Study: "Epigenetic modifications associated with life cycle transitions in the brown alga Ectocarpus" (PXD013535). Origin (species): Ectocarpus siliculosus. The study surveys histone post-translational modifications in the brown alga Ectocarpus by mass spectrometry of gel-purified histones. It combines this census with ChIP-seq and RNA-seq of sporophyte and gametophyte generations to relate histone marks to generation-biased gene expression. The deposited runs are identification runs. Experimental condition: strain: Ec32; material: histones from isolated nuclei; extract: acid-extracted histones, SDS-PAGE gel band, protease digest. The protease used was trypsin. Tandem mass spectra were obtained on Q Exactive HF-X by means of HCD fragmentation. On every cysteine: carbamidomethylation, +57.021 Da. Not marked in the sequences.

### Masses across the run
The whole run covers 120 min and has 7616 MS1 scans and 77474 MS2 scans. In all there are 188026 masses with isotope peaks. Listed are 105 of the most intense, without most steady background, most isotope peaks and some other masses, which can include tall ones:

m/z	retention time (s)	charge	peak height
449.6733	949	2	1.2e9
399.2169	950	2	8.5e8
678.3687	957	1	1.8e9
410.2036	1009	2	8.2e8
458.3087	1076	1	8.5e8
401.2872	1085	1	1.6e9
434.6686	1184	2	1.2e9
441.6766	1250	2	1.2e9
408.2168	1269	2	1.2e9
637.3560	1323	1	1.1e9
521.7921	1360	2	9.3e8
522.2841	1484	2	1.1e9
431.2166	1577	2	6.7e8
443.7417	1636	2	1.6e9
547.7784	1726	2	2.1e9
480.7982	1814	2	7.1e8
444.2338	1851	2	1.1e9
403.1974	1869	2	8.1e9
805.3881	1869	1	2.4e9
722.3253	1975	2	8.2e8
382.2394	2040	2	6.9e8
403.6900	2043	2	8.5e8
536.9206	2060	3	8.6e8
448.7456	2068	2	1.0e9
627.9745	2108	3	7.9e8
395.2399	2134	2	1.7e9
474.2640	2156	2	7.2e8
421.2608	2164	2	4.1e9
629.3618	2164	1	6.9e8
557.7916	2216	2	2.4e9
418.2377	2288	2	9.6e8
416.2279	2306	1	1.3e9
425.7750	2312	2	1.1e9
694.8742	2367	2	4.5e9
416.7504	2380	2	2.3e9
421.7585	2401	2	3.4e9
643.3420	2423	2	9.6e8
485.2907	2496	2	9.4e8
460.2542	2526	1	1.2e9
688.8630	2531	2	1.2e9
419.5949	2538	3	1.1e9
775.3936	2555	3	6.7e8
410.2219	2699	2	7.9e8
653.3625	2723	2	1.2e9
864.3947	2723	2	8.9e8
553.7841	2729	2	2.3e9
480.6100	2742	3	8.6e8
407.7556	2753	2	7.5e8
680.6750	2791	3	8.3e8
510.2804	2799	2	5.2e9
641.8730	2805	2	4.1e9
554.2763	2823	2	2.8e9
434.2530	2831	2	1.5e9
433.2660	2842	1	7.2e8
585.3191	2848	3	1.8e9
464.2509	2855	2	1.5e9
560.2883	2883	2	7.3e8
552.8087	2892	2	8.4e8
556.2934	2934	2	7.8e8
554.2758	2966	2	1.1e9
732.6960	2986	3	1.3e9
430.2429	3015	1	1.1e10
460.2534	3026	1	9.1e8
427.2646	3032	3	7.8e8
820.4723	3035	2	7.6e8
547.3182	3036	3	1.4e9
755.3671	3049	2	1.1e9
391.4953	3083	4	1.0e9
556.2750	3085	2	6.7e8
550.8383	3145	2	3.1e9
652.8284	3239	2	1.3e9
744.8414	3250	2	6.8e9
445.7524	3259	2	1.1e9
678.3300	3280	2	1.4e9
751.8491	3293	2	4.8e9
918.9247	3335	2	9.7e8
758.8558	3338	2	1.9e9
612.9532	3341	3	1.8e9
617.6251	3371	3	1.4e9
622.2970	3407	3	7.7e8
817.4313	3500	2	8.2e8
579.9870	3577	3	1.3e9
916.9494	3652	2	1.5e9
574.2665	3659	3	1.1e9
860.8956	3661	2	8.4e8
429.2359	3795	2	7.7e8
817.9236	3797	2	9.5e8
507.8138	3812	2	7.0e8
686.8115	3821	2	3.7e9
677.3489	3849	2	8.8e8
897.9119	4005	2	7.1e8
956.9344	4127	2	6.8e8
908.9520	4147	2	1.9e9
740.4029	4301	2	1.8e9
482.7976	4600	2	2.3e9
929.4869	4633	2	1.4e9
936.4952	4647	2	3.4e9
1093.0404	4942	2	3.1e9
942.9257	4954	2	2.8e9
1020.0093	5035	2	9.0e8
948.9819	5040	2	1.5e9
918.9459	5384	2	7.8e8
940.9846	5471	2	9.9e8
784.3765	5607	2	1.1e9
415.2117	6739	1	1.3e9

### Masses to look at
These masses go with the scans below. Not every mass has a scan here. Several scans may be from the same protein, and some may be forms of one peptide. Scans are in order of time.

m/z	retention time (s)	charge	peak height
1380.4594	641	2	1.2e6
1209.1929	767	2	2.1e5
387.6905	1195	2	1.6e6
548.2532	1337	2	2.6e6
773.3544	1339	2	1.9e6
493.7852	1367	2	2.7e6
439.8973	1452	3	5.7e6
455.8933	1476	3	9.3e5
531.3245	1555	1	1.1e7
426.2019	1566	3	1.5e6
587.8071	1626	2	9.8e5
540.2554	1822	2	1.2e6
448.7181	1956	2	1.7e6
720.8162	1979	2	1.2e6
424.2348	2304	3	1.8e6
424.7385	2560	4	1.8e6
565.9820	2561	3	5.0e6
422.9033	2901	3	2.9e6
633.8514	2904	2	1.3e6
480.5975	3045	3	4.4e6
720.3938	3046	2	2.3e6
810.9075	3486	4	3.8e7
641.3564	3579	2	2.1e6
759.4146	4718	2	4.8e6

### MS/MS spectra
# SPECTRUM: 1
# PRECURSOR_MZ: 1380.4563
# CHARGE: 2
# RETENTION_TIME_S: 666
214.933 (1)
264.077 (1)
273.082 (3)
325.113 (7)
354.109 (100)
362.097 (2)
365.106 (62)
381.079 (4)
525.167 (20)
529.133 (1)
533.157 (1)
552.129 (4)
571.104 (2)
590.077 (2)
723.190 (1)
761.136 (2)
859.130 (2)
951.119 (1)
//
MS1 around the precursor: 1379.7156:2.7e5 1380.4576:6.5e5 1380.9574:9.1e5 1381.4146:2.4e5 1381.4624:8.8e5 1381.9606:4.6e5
Call: no peptide assigned

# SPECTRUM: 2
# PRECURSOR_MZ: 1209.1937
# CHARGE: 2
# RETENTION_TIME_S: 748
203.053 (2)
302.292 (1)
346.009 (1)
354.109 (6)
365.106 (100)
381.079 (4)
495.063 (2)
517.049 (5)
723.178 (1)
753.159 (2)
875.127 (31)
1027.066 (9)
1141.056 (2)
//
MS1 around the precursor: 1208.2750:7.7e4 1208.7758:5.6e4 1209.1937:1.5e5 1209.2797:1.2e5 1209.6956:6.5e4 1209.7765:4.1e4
Call: unassigned

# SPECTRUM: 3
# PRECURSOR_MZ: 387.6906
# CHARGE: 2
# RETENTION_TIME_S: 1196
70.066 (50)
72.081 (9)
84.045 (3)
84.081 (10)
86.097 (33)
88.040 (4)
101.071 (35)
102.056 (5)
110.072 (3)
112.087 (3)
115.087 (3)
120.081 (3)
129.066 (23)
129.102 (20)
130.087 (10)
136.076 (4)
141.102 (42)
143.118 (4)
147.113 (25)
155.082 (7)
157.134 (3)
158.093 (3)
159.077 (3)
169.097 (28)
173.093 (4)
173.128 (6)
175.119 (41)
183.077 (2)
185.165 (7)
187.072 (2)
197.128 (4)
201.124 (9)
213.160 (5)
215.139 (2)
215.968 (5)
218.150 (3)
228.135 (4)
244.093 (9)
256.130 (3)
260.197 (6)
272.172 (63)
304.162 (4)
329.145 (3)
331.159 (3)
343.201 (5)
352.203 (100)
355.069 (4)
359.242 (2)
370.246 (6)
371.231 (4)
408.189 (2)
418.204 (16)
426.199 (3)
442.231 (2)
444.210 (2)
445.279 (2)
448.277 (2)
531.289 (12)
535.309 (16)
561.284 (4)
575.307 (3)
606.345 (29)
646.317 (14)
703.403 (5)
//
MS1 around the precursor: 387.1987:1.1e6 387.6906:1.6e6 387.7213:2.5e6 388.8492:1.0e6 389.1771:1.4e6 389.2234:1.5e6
Call: GADLNER [95%]
Fragment matches:
immonium E-18	84.045
immonium L/I	86.097
immonium D	88.040
a2	101.071
immonium E	102.056
immonium R-17	112.087
b2	129.066
y1-17	158.093
y1	175.119
b3	244.093
y2	304.162
y3	418.204
y4	531.289
y5	646.317

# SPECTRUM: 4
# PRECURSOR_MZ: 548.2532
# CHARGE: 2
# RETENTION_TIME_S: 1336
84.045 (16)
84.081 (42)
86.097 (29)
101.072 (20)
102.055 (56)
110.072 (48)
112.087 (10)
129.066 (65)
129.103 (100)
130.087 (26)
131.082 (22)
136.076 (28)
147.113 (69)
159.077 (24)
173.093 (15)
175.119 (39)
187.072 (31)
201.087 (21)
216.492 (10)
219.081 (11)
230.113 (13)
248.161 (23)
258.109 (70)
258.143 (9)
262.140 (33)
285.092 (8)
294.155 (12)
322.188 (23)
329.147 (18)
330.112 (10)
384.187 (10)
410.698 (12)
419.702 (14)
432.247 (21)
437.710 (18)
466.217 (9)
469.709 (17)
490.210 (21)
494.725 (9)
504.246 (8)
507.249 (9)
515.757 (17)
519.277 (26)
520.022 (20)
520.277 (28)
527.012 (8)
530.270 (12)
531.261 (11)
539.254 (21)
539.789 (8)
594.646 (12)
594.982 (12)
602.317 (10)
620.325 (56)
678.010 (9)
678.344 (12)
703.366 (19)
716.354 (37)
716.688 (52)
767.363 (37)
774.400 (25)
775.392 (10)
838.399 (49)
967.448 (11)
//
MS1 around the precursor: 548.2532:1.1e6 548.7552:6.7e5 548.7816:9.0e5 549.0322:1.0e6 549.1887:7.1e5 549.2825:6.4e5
Call: AGEAM[Oxidation]TSGLDK [99%]
Fragment matches:
immonium E-18	84.045
immonium K-17	84.081
immonium L/I	86.097
a2	101.072
immonium E	102.055
b2	129.066
y1-18	129.103
y1-17	130.087
y1	147.113
a3	230.113
b3	258.109
y2	262.140
b4	329.147
y7^2	384.187
y8-18^2	410.698
y8^2	419.702
y4	432.247
y5	519.277
parent-18^2	539.254
y6-18	602.317
y6	620.325
y7-64	703.366
y7	767.363
y8-64	774.400
y8	838.399
y9	967.448

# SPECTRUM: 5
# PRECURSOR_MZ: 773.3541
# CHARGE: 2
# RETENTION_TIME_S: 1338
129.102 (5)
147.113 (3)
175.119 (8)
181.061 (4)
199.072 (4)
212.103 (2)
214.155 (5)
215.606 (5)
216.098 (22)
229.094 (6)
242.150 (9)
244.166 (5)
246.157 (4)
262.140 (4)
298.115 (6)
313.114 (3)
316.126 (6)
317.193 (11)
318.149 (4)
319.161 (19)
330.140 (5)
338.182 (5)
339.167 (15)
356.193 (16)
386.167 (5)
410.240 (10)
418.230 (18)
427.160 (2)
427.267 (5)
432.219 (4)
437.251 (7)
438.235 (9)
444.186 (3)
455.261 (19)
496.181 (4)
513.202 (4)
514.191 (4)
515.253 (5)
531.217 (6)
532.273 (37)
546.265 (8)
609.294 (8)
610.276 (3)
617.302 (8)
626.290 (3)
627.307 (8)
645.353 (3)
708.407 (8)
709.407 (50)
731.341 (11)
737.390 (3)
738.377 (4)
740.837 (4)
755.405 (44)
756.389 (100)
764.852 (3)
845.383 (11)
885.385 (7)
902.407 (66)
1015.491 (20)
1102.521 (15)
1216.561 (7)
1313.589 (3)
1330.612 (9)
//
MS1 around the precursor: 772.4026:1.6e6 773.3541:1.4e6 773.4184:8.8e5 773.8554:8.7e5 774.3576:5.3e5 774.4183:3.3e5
Call: SQNNSIGNNANDAAR [99%]
Fragment matches:
y1	175.119
b2-17	199.072
b2	216.098
y2	246.157
internal-NNS-18	298.115
b3-17	313.114
internal-NNS	316.126
y3	317.193
b3	330.140
b4-17	427.160
y4	432.219
b4	444.186
b5-18	513.202
b5-17	514.191
b5	531.217
y5	546.265
y6	617.302
b6-18	626.290
y7	731.341
y8	845.383
y9-17	885.385
y9	902.407
y10	1015.491
y11	1102.521
y12	1216.561
y13-17	1313.589
y13	1330.612

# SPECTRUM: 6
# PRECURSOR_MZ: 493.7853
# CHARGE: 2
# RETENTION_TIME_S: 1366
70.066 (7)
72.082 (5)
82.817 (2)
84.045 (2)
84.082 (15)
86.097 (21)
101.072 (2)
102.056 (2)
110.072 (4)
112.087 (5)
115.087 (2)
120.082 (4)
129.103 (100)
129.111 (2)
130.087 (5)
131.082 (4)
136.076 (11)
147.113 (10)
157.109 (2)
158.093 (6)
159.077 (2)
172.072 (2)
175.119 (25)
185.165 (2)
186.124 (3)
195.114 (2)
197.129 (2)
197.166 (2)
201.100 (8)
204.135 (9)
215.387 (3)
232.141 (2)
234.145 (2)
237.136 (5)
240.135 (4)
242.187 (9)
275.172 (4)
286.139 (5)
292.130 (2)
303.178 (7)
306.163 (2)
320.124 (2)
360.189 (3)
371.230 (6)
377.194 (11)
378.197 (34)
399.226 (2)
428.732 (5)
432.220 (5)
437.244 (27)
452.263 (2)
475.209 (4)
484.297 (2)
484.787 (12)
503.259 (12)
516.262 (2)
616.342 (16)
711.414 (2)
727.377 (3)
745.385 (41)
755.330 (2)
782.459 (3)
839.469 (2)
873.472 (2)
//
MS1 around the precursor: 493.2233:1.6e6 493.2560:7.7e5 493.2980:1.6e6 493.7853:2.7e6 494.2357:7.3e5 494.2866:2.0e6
Call: IKELAEGAR [99%]
Fragment matches:
immonium E-18	84.045
immonium K-17	84.082
immonium L/I	86.097
immonium E	102.056
immonium R-17	112.087
y1-18	157.109
y1-17	158.093
y1	175.119
b4-17^2	234.145
b2	242.187
y3	303.178
b3	371.230
y8-17^2	428.732
y4	432.220
y8^2	437.244
y5	503.259
y6	616.342
y7-18	727.377
y7	745.385
y8	873.472

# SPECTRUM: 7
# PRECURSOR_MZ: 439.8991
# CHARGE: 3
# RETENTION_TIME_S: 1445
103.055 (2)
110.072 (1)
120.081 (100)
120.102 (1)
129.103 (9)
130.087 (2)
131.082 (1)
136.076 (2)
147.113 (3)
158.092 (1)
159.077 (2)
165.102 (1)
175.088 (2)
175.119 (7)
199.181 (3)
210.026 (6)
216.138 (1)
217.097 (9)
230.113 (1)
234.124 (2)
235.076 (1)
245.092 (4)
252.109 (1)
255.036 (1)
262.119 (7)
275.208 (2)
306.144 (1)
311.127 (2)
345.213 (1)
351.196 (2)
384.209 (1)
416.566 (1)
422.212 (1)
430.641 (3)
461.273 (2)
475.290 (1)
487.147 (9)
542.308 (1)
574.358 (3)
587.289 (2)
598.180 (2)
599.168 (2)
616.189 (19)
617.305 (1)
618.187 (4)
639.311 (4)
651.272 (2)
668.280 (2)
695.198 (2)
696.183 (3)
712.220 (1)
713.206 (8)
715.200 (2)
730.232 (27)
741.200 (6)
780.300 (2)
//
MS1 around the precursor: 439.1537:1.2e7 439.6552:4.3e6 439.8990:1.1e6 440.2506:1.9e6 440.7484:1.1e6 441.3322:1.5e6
Call: not identified

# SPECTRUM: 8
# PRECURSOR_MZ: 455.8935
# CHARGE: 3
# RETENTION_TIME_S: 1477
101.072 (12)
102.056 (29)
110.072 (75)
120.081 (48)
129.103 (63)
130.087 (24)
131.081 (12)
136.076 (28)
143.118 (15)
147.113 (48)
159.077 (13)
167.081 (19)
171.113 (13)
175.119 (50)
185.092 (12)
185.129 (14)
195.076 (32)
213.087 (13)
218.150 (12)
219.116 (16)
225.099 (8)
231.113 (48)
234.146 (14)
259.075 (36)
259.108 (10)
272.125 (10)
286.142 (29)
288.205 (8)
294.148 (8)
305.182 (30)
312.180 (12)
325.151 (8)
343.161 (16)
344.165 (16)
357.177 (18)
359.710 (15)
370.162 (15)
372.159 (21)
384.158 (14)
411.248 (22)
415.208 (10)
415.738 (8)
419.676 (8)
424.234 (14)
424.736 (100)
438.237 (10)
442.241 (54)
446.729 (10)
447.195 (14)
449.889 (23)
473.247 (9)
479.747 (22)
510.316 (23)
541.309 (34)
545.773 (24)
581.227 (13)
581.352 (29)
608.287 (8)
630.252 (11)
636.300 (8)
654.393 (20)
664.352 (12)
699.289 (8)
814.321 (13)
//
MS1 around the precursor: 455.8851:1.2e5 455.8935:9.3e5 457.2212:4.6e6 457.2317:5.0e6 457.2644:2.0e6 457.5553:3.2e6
Call: QFDQEHAVVHR [99%]
Fragment matches:
a1	101.072
immonium E	102.056
immonium H	110.072
immonium F	120.081
y1	175.119
b2-17	259.108
y2	312.180
y6^2	359.710
b6-18^2	384.158
y3	411.248
b7-18^2	419.676
y7^2	424.234
parent-18^3	449.889
y8-17^2	479.747
y4	510.316
y9^2	545.773
y5	581.352
b5-18	630.252

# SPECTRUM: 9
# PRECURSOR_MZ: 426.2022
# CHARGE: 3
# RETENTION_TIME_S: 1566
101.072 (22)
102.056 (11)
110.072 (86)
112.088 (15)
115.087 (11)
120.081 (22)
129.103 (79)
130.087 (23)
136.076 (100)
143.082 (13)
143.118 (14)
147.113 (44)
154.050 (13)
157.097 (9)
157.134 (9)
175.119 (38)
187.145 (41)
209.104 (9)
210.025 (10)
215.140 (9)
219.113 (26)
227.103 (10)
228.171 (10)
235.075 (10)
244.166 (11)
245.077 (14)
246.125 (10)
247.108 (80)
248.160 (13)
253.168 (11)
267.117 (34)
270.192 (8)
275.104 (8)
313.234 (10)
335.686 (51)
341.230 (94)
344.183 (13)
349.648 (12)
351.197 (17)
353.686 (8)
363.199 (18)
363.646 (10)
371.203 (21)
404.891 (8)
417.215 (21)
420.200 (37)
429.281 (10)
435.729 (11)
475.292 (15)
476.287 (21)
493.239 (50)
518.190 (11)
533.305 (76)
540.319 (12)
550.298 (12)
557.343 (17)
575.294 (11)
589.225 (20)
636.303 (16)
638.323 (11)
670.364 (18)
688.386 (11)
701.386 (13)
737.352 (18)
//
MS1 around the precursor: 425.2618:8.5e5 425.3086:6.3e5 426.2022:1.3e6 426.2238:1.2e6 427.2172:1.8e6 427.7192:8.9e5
Call: QYDEAHGLTSR [99%]
Fragment matches:
a1	101.072
immonium E	102.056
immonium H	110.072
immonium R-17	112.088
immonium Y	136.076
y1	175.119
internal-LT-28	187.145
internal-AH	209.104
internal-LT	215.140
internal-DE	245.077
b2-17	275.104
y6^2	335.686
y3	363.199
b6-18^2	363.646
y7^2	371.203
parent-18^3	420.200
y8^2	435.729
y4	476.287
y9^2	493.239
b4-18	518.190
y5	533.305
b5-18	589.225
y6	670.364

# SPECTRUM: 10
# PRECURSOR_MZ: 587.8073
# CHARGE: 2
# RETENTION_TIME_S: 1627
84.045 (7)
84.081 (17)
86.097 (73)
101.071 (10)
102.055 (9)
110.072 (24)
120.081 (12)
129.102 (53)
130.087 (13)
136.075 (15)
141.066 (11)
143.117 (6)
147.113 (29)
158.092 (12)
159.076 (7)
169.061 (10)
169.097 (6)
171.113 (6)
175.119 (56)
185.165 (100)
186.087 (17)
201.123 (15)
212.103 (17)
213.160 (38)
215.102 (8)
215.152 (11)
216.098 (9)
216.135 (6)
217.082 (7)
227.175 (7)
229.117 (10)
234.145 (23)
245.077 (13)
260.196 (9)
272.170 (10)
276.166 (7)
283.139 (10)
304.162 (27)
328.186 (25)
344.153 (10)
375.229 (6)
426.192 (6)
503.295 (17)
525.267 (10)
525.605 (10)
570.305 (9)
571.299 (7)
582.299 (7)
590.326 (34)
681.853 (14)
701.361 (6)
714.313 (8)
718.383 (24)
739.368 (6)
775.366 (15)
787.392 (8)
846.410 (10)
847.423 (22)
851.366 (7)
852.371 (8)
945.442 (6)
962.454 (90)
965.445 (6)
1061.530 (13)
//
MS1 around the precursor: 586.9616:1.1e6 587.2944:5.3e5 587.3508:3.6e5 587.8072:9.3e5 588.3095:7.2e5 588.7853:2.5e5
Call: IVDEQSGAVTR [99%]
Fragment matches:
immonium E-18	84.045
immonium L/I	86.097
immonium Q	101.071
immonium E	102.055
internal-AV-28	143.117
y1-17	158.092
internal-AV	171.113
y1	175.119
a2	185.165
internal-VT	201.123
b2	213.160
internal-VD	215.102
internal-QS	216.098
internal-DE-28	217.082
internal-DE	245.077
y2	276.166
b3	328.186
y3	375.229
y5	503.295
y6	590.326
y7-17	701.361
y7	718.383
y8	847.423
y9-17	945.442
y9	962.454
y10	1061.530

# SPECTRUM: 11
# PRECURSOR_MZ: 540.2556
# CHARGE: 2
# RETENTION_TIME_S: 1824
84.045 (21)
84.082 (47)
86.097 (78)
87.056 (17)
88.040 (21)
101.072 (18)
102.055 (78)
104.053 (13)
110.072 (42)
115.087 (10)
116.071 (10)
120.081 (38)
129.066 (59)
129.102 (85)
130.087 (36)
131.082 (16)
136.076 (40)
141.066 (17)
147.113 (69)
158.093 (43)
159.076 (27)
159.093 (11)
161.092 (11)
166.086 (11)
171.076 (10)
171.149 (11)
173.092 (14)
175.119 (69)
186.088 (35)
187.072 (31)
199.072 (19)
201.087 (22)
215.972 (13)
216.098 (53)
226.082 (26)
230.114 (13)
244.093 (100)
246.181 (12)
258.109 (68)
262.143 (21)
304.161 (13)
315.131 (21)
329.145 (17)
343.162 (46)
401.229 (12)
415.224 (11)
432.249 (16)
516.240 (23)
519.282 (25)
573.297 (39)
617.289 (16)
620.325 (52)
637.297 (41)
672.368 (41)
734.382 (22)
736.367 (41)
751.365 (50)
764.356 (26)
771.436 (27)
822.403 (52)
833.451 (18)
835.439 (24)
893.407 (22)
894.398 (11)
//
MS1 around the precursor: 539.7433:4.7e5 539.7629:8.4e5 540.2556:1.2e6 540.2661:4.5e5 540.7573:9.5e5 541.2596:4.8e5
Relative to scan 4, this peptide measures about 16.00 Da lighter. Recurring here: that scan's b2, b3, b4, y1, y2, y4, y5 and y6. Shifted by that mass: scan 4's y7 to 751.365, y8 to 822.403.
Call: AGEAMTSGLDK [99%]
Fragment matches:
immonium E-18	84.045
immonium K-17	84.082
immonium L/I	86.097
immonium D	88.040
a2	101.072
immonium E	102.055
immonium M	104.053
b2	129.066
y1-18	129.102
y1-17	130.087
y1	147.113
a3	230.114
b3	258.109
y2	262.143
b4	329.145
y4-17	415.224
y4	432.249
y5	519.282
y6	620.325
y7	751.365
y8	822.403

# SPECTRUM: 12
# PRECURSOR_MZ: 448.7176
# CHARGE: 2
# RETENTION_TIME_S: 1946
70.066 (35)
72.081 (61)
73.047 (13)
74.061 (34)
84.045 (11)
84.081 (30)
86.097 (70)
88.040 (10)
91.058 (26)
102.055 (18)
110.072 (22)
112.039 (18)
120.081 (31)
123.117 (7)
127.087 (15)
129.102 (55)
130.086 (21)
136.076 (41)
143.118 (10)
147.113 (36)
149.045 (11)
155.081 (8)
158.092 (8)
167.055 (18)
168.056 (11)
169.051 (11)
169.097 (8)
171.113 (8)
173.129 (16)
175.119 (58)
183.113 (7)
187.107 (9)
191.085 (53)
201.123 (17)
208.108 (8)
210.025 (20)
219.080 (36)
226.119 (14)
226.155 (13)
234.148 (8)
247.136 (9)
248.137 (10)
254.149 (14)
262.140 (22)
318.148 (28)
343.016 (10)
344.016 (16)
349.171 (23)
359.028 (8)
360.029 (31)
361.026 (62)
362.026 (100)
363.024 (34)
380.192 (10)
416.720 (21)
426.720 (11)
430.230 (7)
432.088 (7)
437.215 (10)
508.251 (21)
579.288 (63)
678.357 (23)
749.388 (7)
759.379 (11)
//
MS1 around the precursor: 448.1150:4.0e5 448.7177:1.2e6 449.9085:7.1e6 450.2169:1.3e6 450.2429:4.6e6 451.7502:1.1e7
Call: M[Oxidation]AVAAFDR [99%]
Fragment matches:
immonium V	72.081
immonium D	88.040
immonium F	120.081
b2-64	155.081
y1-17	158.092
y1	175.119
a2	191.085
b2	219.080
b3-64	254.149
b3	318.148
parent-64^2	416.720
y3	437.215
y4	508.251
y5	579.288
y6	678.357
y7	749.388

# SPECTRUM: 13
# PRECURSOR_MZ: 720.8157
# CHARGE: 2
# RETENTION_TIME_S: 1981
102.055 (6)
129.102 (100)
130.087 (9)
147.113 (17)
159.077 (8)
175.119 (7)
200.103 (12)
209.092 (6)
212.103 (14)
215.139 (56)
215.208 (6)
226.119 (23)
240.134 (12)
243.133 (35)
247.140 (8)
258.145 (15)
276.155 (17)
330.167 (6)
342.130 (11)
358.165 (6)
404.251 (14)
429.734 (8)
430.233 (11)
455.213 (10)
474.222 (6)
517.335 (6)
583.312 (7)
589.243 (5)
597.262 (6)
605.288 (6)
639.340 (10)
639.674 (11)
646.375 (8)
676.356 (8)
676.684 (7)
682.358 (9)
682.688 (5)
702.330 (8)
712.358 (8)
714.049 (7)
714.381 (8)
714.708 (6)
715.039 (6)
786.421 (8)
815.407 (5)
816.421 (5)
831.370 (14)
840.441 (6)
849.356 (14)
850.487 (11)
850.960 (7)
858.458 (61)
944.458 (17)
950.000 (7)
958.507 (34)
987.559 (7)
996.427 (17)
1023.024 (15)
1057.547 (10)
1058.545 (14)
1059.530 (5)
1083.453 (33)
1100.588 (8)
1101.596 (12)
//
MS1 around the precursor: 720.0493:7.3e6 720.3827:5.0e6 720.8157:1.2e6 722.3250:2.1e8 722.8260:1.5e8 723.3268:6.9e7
Call: GTAQSFEDEEATR [90%]
Fragment matches:
immonium E	102.055
b2	159.077
y1	175.119
b3-18	212.103
y10-18^2	597.262
y5	605.288
y7	849.356
y8	996.427
y9	1083.453
Likely co-fragmented peptide: IESEKEDLINKPDEIKEK, 3+, precursor 719.71. Ions: y1 147.113, b2 243.133, y2 276.155, b3 330.167, y3 404.251, y4 517.335, y5 646.375, b7 831.370, y7 858.458, b8 944.458, b9 1057.547, y9 1100.588

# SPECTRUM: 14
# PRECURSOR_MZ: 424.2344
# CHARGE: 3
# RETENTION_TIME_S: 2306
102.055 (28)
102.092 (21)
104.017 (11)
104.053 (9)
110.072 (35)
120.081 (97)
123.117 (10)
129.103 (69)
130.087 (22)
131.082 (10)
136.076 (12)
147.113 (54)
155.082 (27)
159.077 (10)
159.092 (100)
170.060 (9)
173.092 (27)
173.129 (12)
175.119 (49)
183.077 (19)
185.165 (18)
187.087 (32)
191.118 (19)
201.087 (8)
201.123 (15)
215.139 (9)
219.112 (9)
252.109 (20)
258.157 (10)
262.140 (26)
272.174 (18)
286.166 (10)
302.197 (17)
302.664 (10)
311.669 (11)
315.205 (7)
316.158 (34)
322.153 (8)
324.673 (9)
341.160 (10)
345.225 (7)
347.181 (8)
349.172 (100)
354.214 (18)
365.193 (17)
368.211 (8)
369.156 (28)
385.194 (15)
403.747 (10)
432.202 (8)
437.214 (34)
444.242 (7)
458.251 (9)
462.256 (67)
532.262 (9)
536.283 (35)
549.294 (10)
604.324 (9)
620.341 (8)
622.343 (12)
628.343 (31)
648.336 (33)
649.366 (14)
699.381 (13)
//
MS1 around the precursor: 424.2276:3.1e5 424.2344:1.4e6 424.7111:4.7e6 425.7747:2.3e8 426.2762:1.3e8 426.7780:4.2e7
Call: HNIKEIVFDR [99%]
Fragment matches:
immonium E	102.055
immonium H	110.072
immonium F	120.081
y1	175.119
y3^2	219.112
b2	252.109
b5-18^2	302.664
b5^2	311.669
b3-18	347.181
b3	365.193
b6^2	368.211
y3	437.214
y4	536.283
b5-18	604.324
y5	649.366

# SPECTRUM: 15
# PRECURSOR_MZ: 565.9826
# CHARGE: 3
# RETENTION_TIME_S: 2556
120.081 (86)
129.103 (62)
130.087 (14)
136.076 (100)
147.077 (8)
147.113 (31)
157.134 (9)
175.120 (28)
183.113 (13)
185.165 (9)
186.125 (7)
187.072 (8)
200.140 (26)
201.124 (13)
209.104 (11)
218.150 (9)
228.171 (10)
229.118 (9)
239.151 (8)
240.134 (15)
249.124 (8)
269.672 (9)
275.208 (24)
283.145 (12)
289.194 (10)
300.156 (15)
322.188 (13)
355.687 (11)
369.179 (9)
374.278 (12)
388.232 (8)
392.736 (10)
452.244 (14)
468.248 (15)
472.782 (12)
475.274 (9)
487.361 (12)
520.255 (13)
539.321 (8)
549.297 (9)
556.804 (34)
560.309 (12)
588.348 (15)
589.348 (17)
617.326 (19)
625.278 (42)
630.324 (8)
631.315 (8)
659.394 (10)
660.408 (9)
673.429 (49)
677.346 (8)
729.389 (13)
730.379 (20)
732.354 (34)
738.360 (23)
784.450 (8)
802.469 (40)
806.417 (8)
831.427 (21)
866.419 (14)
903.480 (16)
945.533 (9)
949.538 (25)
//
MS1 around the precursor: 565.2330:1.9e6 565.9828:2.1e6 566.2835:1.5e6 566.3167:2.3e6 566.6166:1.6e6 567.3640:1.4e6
Call: QKEVVYFEGEIVKK [99%]
Fragment matches:
immonium F	120.081
y1-18	129.103
y1-17	130.087
immonium Y	136.076
y1	147.113
internal-EG	187.072
internal-EV-28	201.124
internal-VK	228.171
internal-EV	229.118
b2-18	239.151
b2-17	240.134
y2	275.208
internal-GEI	300.156
b3-17	369.179
y3	374.278
y7-18^2	392.736
b4-17	468.248
y8^2	475.274
y4	487.361
y9^2	556.804
parent-17^3	560.309
y6	673.429
b6-18	729.389
b6-17	730.379
y13^2	784.450
y7	802.469
y8	949.538

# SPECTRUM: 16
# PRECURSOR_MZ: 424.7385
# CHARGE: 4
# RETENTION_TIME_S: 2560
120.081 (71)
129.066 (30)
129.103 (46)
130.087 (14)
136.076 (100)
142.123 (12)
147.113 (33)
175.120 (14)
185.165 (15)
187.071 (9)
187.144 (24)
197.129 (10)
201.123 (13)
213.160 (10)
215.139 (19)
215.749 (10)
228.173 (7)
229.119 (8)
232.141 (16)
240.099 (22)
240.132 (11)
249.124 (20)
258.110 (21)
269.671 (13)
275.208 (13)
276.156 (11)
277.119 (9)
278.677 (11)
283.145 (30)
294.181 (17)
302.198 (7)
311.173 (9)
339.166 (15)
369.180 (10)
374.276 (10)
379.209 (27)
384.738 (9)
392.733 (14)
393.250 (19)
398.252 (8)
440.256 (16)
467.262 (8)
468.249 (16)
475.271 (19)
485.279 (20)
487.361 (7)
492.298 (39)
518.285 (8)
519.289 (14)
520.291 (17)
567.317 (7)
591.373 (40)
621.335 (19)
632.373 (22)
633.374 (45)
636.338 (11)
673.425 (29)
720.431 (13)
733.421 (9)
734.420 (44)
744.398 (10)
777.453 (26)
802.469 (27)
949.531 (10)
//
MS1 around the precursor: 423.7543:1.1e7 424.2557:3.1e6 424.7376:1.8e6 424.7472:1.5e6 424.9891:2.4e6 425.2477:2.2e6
Same neutral mass as scan 15, in a different charge state and at about the same time. Recurring here: that scan's y1, y2, y3, y4, y6, y7, y8 and y8^2.
Call: QKEVVYFEGEIVKK [99%]
Fragment matches:
immonium F	120.081
y1-18	129.103
y1-17	130.087
immonium Y	136.076
y1	147.113
b2-17	240.132
y2	275.208
b3-17	369.180
y3	374.276
y7-18^2	392.733
b4-18	467.262
b4-17	468.249
y8^2	475.271
y4	487.361
b5-17	567.317
y6	673.425
y7	802.469
y8	949.531

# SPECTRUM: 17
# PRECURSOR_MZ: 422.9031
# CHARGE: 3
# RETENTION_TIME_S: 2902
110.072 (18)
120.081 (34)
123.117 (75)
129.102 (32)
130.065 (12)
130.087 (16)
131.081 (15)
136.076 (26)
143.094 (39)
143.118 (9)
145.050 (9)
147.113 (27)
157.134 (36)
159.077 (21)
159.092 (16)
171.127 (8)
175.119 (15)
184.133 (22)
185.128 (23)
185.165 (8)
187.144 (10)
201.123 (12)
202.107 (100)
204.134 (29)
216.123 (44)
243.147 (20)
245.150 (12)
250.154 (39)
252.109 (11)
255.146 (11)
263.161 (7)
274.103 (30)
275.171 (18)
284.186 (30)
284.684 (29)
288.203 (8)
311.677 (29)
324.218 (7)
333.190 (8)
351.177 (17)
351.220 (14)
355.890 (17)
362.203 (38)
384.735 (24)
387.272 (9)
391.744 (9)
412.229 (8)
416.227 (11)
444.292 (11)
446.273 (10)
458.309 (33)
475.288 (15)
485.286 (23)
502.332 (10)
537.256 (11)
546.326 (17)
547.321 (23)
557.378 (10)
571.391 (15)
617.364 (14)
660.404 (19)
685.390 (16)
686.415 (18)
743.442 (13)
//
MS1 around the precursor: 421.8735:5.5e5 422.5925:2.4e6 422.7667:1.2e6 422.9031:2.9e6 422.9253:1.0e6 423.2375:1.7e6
Call: VNHWIAALSAGK [99%]
Fragment matches:
immonium H	110.072
y1-18	129.102
y1-17	130.087
y1	147.113
immonium W	159.092
y2	204.134
y3	275.171
b3	351.177
y4	362.203
y5	475.288
b4	537.256
y6	546.326
y7	617.364

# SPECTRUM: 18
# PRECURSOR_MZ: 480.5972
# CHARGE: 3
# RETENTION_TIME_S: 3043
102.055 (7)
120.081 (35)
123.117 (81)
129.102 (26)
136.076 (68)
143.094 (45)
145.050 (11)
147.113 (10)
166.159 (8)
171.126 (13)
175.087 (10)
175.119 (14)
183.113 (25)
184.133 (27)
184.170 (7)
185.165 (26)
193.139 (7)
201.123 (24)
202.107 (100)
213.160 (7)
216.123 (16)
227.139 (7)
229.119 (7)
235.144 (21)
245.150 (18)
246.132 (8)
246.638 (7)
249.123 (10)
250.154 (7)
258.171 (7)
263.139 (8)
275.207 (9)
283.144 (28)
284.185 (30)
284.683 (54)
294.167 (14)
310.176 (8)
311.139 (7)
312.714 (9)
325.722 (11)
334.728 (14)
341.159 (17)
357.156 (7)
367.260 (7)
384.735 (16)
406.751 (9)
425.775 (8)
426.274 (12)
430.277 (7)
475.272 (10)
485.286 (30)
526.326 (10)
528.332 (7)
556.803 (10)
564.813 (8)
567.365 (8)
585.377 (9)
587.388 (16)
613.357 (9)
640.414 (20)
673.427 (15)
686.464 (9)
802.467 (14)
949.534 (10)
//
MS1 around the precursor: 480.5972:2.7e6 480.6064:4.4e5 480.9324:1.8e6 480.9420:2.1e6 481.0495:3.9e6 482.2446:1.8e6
Against scan 16, the neutral mass is about 256.16 Da lighter. Shared peaks include scan 16's y1, y2, y6, y7, y8 and y8^2.
Call: EVVYFEGEIVKK [99%]
Fragment matches:
a1	102.055
immonium F	120.081
y1-18	129.102
immonium Y	136.076
y1	147.113
a2	201.123
b2	229.119
y2	275.207
b3-18	310.176
y8^2	475.272
y9^2	556.803
y6	673.427
y7	802.467
y8	949.534

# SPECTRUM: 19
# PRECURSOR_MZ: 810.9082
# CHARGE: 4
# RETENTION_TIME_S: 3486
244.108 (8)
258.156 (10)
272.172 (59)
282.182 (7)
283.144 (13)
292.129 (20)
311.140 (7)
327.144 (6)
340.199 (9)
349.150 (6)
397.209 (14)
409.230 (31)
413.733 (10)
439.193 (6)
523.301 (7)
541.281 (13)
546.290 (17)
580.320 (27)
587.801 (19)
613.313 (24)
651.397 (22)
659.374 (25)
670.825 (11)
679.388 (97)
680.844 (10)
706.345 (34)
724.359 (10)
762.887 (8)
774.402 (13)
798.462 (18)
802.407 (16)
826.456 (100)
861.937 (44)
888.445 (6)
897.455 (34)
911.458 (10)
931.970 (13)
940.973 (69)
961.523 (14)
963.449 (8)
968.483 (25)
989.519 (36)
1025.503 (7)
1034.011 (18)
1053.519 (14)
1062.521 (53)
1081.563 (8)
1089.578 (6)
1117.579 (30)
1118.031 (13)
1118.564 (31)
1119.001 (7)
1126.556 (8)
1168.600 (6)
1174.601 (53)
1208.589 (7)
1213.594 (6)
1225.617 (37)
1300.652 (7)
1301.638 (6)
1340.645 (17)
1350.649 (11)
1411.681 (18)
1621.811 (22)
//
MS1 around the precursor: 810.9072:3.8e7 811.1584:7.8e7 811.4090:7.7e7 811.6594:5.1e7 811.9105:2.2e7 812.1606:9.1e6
Call: unassigned
Some peaks fit a peptide that may have been co-isolated: RTPPAGVFYQGWSATPIANGSLGHDIHHPR, 4+, precursor 810.66. Ions: b2 258.156, y2 272.172, y3 409.230, b5 523.301, y4 546.290, b6 580.320, y5 659.374, b7 679.388, y6 774.402, b8 826.456, y7 911.458, y8 968.483, b9 989.519, y9 1081.563, b10 1117.579, y10 1168.600, b11 1174.601, y11 1225.617

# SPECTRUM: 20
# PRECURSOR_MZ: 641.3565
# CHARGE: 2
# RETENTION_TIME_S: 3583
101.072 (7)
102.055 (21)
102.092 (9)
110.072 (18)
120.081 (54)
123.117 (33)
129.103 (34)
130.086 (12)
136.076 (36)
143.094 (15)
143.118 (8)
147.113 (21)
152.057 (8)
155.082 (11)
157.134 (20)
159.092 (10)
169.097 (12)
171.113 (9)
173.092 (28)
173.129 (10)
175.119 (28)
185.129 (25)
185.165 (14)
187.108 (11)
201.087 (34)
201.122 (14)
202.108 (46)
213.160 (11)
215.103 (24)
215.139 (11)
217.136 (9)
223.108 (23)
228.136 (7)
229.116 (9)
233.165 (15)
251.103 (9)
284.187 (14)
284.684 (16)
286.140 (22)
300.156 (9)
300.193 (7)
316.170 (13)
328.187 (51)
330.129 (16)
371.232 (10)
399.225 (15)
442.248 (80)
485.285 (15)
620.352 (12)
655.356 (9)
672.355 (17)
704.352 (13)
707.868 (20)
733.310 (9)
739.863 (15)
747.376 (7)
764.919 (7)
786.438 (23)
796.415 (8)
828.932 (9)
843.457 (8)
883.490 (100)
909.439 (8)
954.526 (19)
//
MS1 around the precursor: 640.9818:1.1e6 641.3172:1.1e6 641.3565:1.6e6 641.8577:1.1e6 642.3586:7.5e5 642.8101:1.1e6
Call: VDIAPPTDVGGLK [90%]
Fragment matches:
y1-18	129.103
y1-17	130.086
y1	147.113
a2	187.108
b2	215.103
internal-GGL	228.136
internal-DIA	300.156
a3	300.193
b3	328.187
a4	371.232
b4	399.225
y9^2	442.248
y7-17	672.355
y8	786.438
y9	883.490
y10	954.526

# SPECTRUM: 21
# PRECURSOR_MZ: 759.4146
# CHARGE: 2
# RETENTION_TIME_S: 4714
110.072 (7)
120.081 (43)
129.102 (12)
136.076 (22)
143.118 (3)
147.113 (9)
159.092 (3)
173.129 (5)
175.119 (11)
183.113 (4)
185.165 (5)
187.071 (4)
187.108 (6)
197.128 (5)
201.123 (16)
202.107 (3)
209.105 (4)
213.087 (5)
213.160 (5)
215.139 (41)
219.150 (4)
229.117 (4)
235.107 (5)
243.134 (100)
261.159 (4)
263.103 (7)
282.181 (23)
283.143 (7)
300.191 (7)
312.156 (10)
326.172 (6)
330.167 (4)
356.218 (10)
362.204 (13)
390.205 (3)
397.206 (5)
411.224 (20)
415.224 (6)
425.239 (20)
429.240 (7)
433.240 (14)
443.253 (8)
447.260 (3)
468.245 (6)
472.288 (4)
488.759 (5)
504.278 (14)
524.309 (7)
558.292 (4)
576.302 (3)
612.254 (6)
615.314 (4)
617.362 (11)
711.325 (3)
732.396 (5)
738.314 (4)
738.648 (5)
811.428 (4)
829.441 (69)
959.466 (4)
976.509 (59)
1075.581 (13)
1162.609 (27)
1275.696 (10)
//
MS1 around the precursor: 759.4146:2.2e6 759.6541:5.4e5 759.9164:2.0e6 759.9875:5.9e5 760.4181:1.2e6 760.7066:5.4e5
Call: LEISVFPDIAASQK [99%]
Fragment matches:
immonium F	120.081
y1-18	129.102
y1	147.113
internal-IS-28	173.129
internal-IS-18	183.113
internal-SV	187.108
internal-IS	201.123
internal-PD	213.087
a2	215.139
internal-DI	229.117
b2	243.134
internal-ISV-18	282.181
internal-ISV	300.191
internal-EIS-18	312.156
internal-PDI	326.172
internal-EIS	330.167
b3	356.218
y3	362.204
internal-PDIA	397.206
y8^2	415.224
b4-18	425.239
y4	433.240
b4	443.253
internal-ISVF	447.260
internal-PDIAA	468.245
y9^2	488.759
y5	504.278
b5-18	524.309
y6	617.362
y7	732.396
y8-18	811.428
y8	829.441
y9	976.509
y10	1075.581
y11	1162.609
y12	1275.696

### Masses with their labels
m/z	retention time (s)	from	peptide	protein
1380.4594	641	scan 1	unknown	-
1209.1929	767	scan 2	unknown	-
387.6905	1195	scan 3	GADLNER	Uncharacterized protein (D8LTN6)
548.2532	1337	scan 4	AGEAM[Oxidation]TSGLDK	Uncharacterized protein (D8LTN6)
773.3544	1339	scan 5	SQNNSIGNNANDAAR	Uncharacterized protein (D8LTN6)
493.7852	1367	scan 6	IKELAEGAR	rpl18
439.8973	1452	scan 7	unknown	-
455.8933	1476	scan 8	QFDQEHAVVHR	Uncharacterized protein (D8LTN6)
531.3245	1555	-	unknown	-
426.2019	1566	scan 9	QYDEAHGLTSR	Uncharacterized protein (D8LTN6)
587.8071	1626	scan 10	IVDEQSGAVTR	Uncharacterized protein (D7FY21)
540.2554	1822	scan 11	AGEAMTSGLDK	Uncharacterized protein (D8LTN6)
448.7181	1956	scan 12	M[Oxidation]AVAAFDR	Uncharacterized protein (D8LTN6)
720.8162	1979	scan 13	GTAQSFEDEEATR	Uncharacterized protein (D7FY21)
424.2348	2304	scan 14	HNIKEIVFDR	rpl18
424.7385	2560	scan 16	QKEVVYFEGEIVKK	Uncharacterized protein (D7FL62)
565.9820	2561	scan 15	QKEVVYFEGEIVKK	Uncharacterized protein (D7FL62)
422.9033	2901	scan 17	VNHWIAALSAGK	rpl16
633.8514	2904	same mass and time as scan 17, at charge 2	VNHWIAALSAGK	rpl16
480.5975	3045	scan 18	EVVYFEGEIVKK	Uncharacterized protein (D7FL62)
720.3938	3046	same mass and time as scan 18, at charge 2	EVVYFEGEIVKK	Uncharacterized protein (D7FL62)
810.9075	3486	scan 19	unknown	-
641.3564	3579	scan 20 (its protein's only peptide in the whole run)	VDIAPPTDVGGLK	GST (rests on one peptide)
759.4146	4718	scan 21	LEISVFPDIAASQK	rpl16

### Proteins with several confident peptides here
- Scans 3, 4, 5, 8, 9, 11 and 12: 6 peptides of Uncharacterized protein (Esi_0009_0068, D8LTN6). These scans cover residues 109-123, 143-153, 167-188 and 215-229 of its 322 residues.
- Scans 6 and 14: 2 peptides of Large ribosomal subunit protein uL18c (rpl18, D1J737). These scans cover residues 77-86 and 95-103 of its 109 residues.
- Scans 10 and 13: 2 peptides of Uncharacterized protein (Esi_0338_0022, D7FY21). These scans cover residues 155-165 and 198-210 of its 302 residues.
- Scans 15, 16 and 18: 2 peptides of Uncharacterized protein (Esi_0154_0038, D7FL62). These scans cover residues 71-84 of its 149 residues.
- Scans 17 and 21: 2 peptides of Ribosomal protein L16 (rpl16, E6ZER6). These scans cover residues 67-80 and 93-104 of its 137 residues.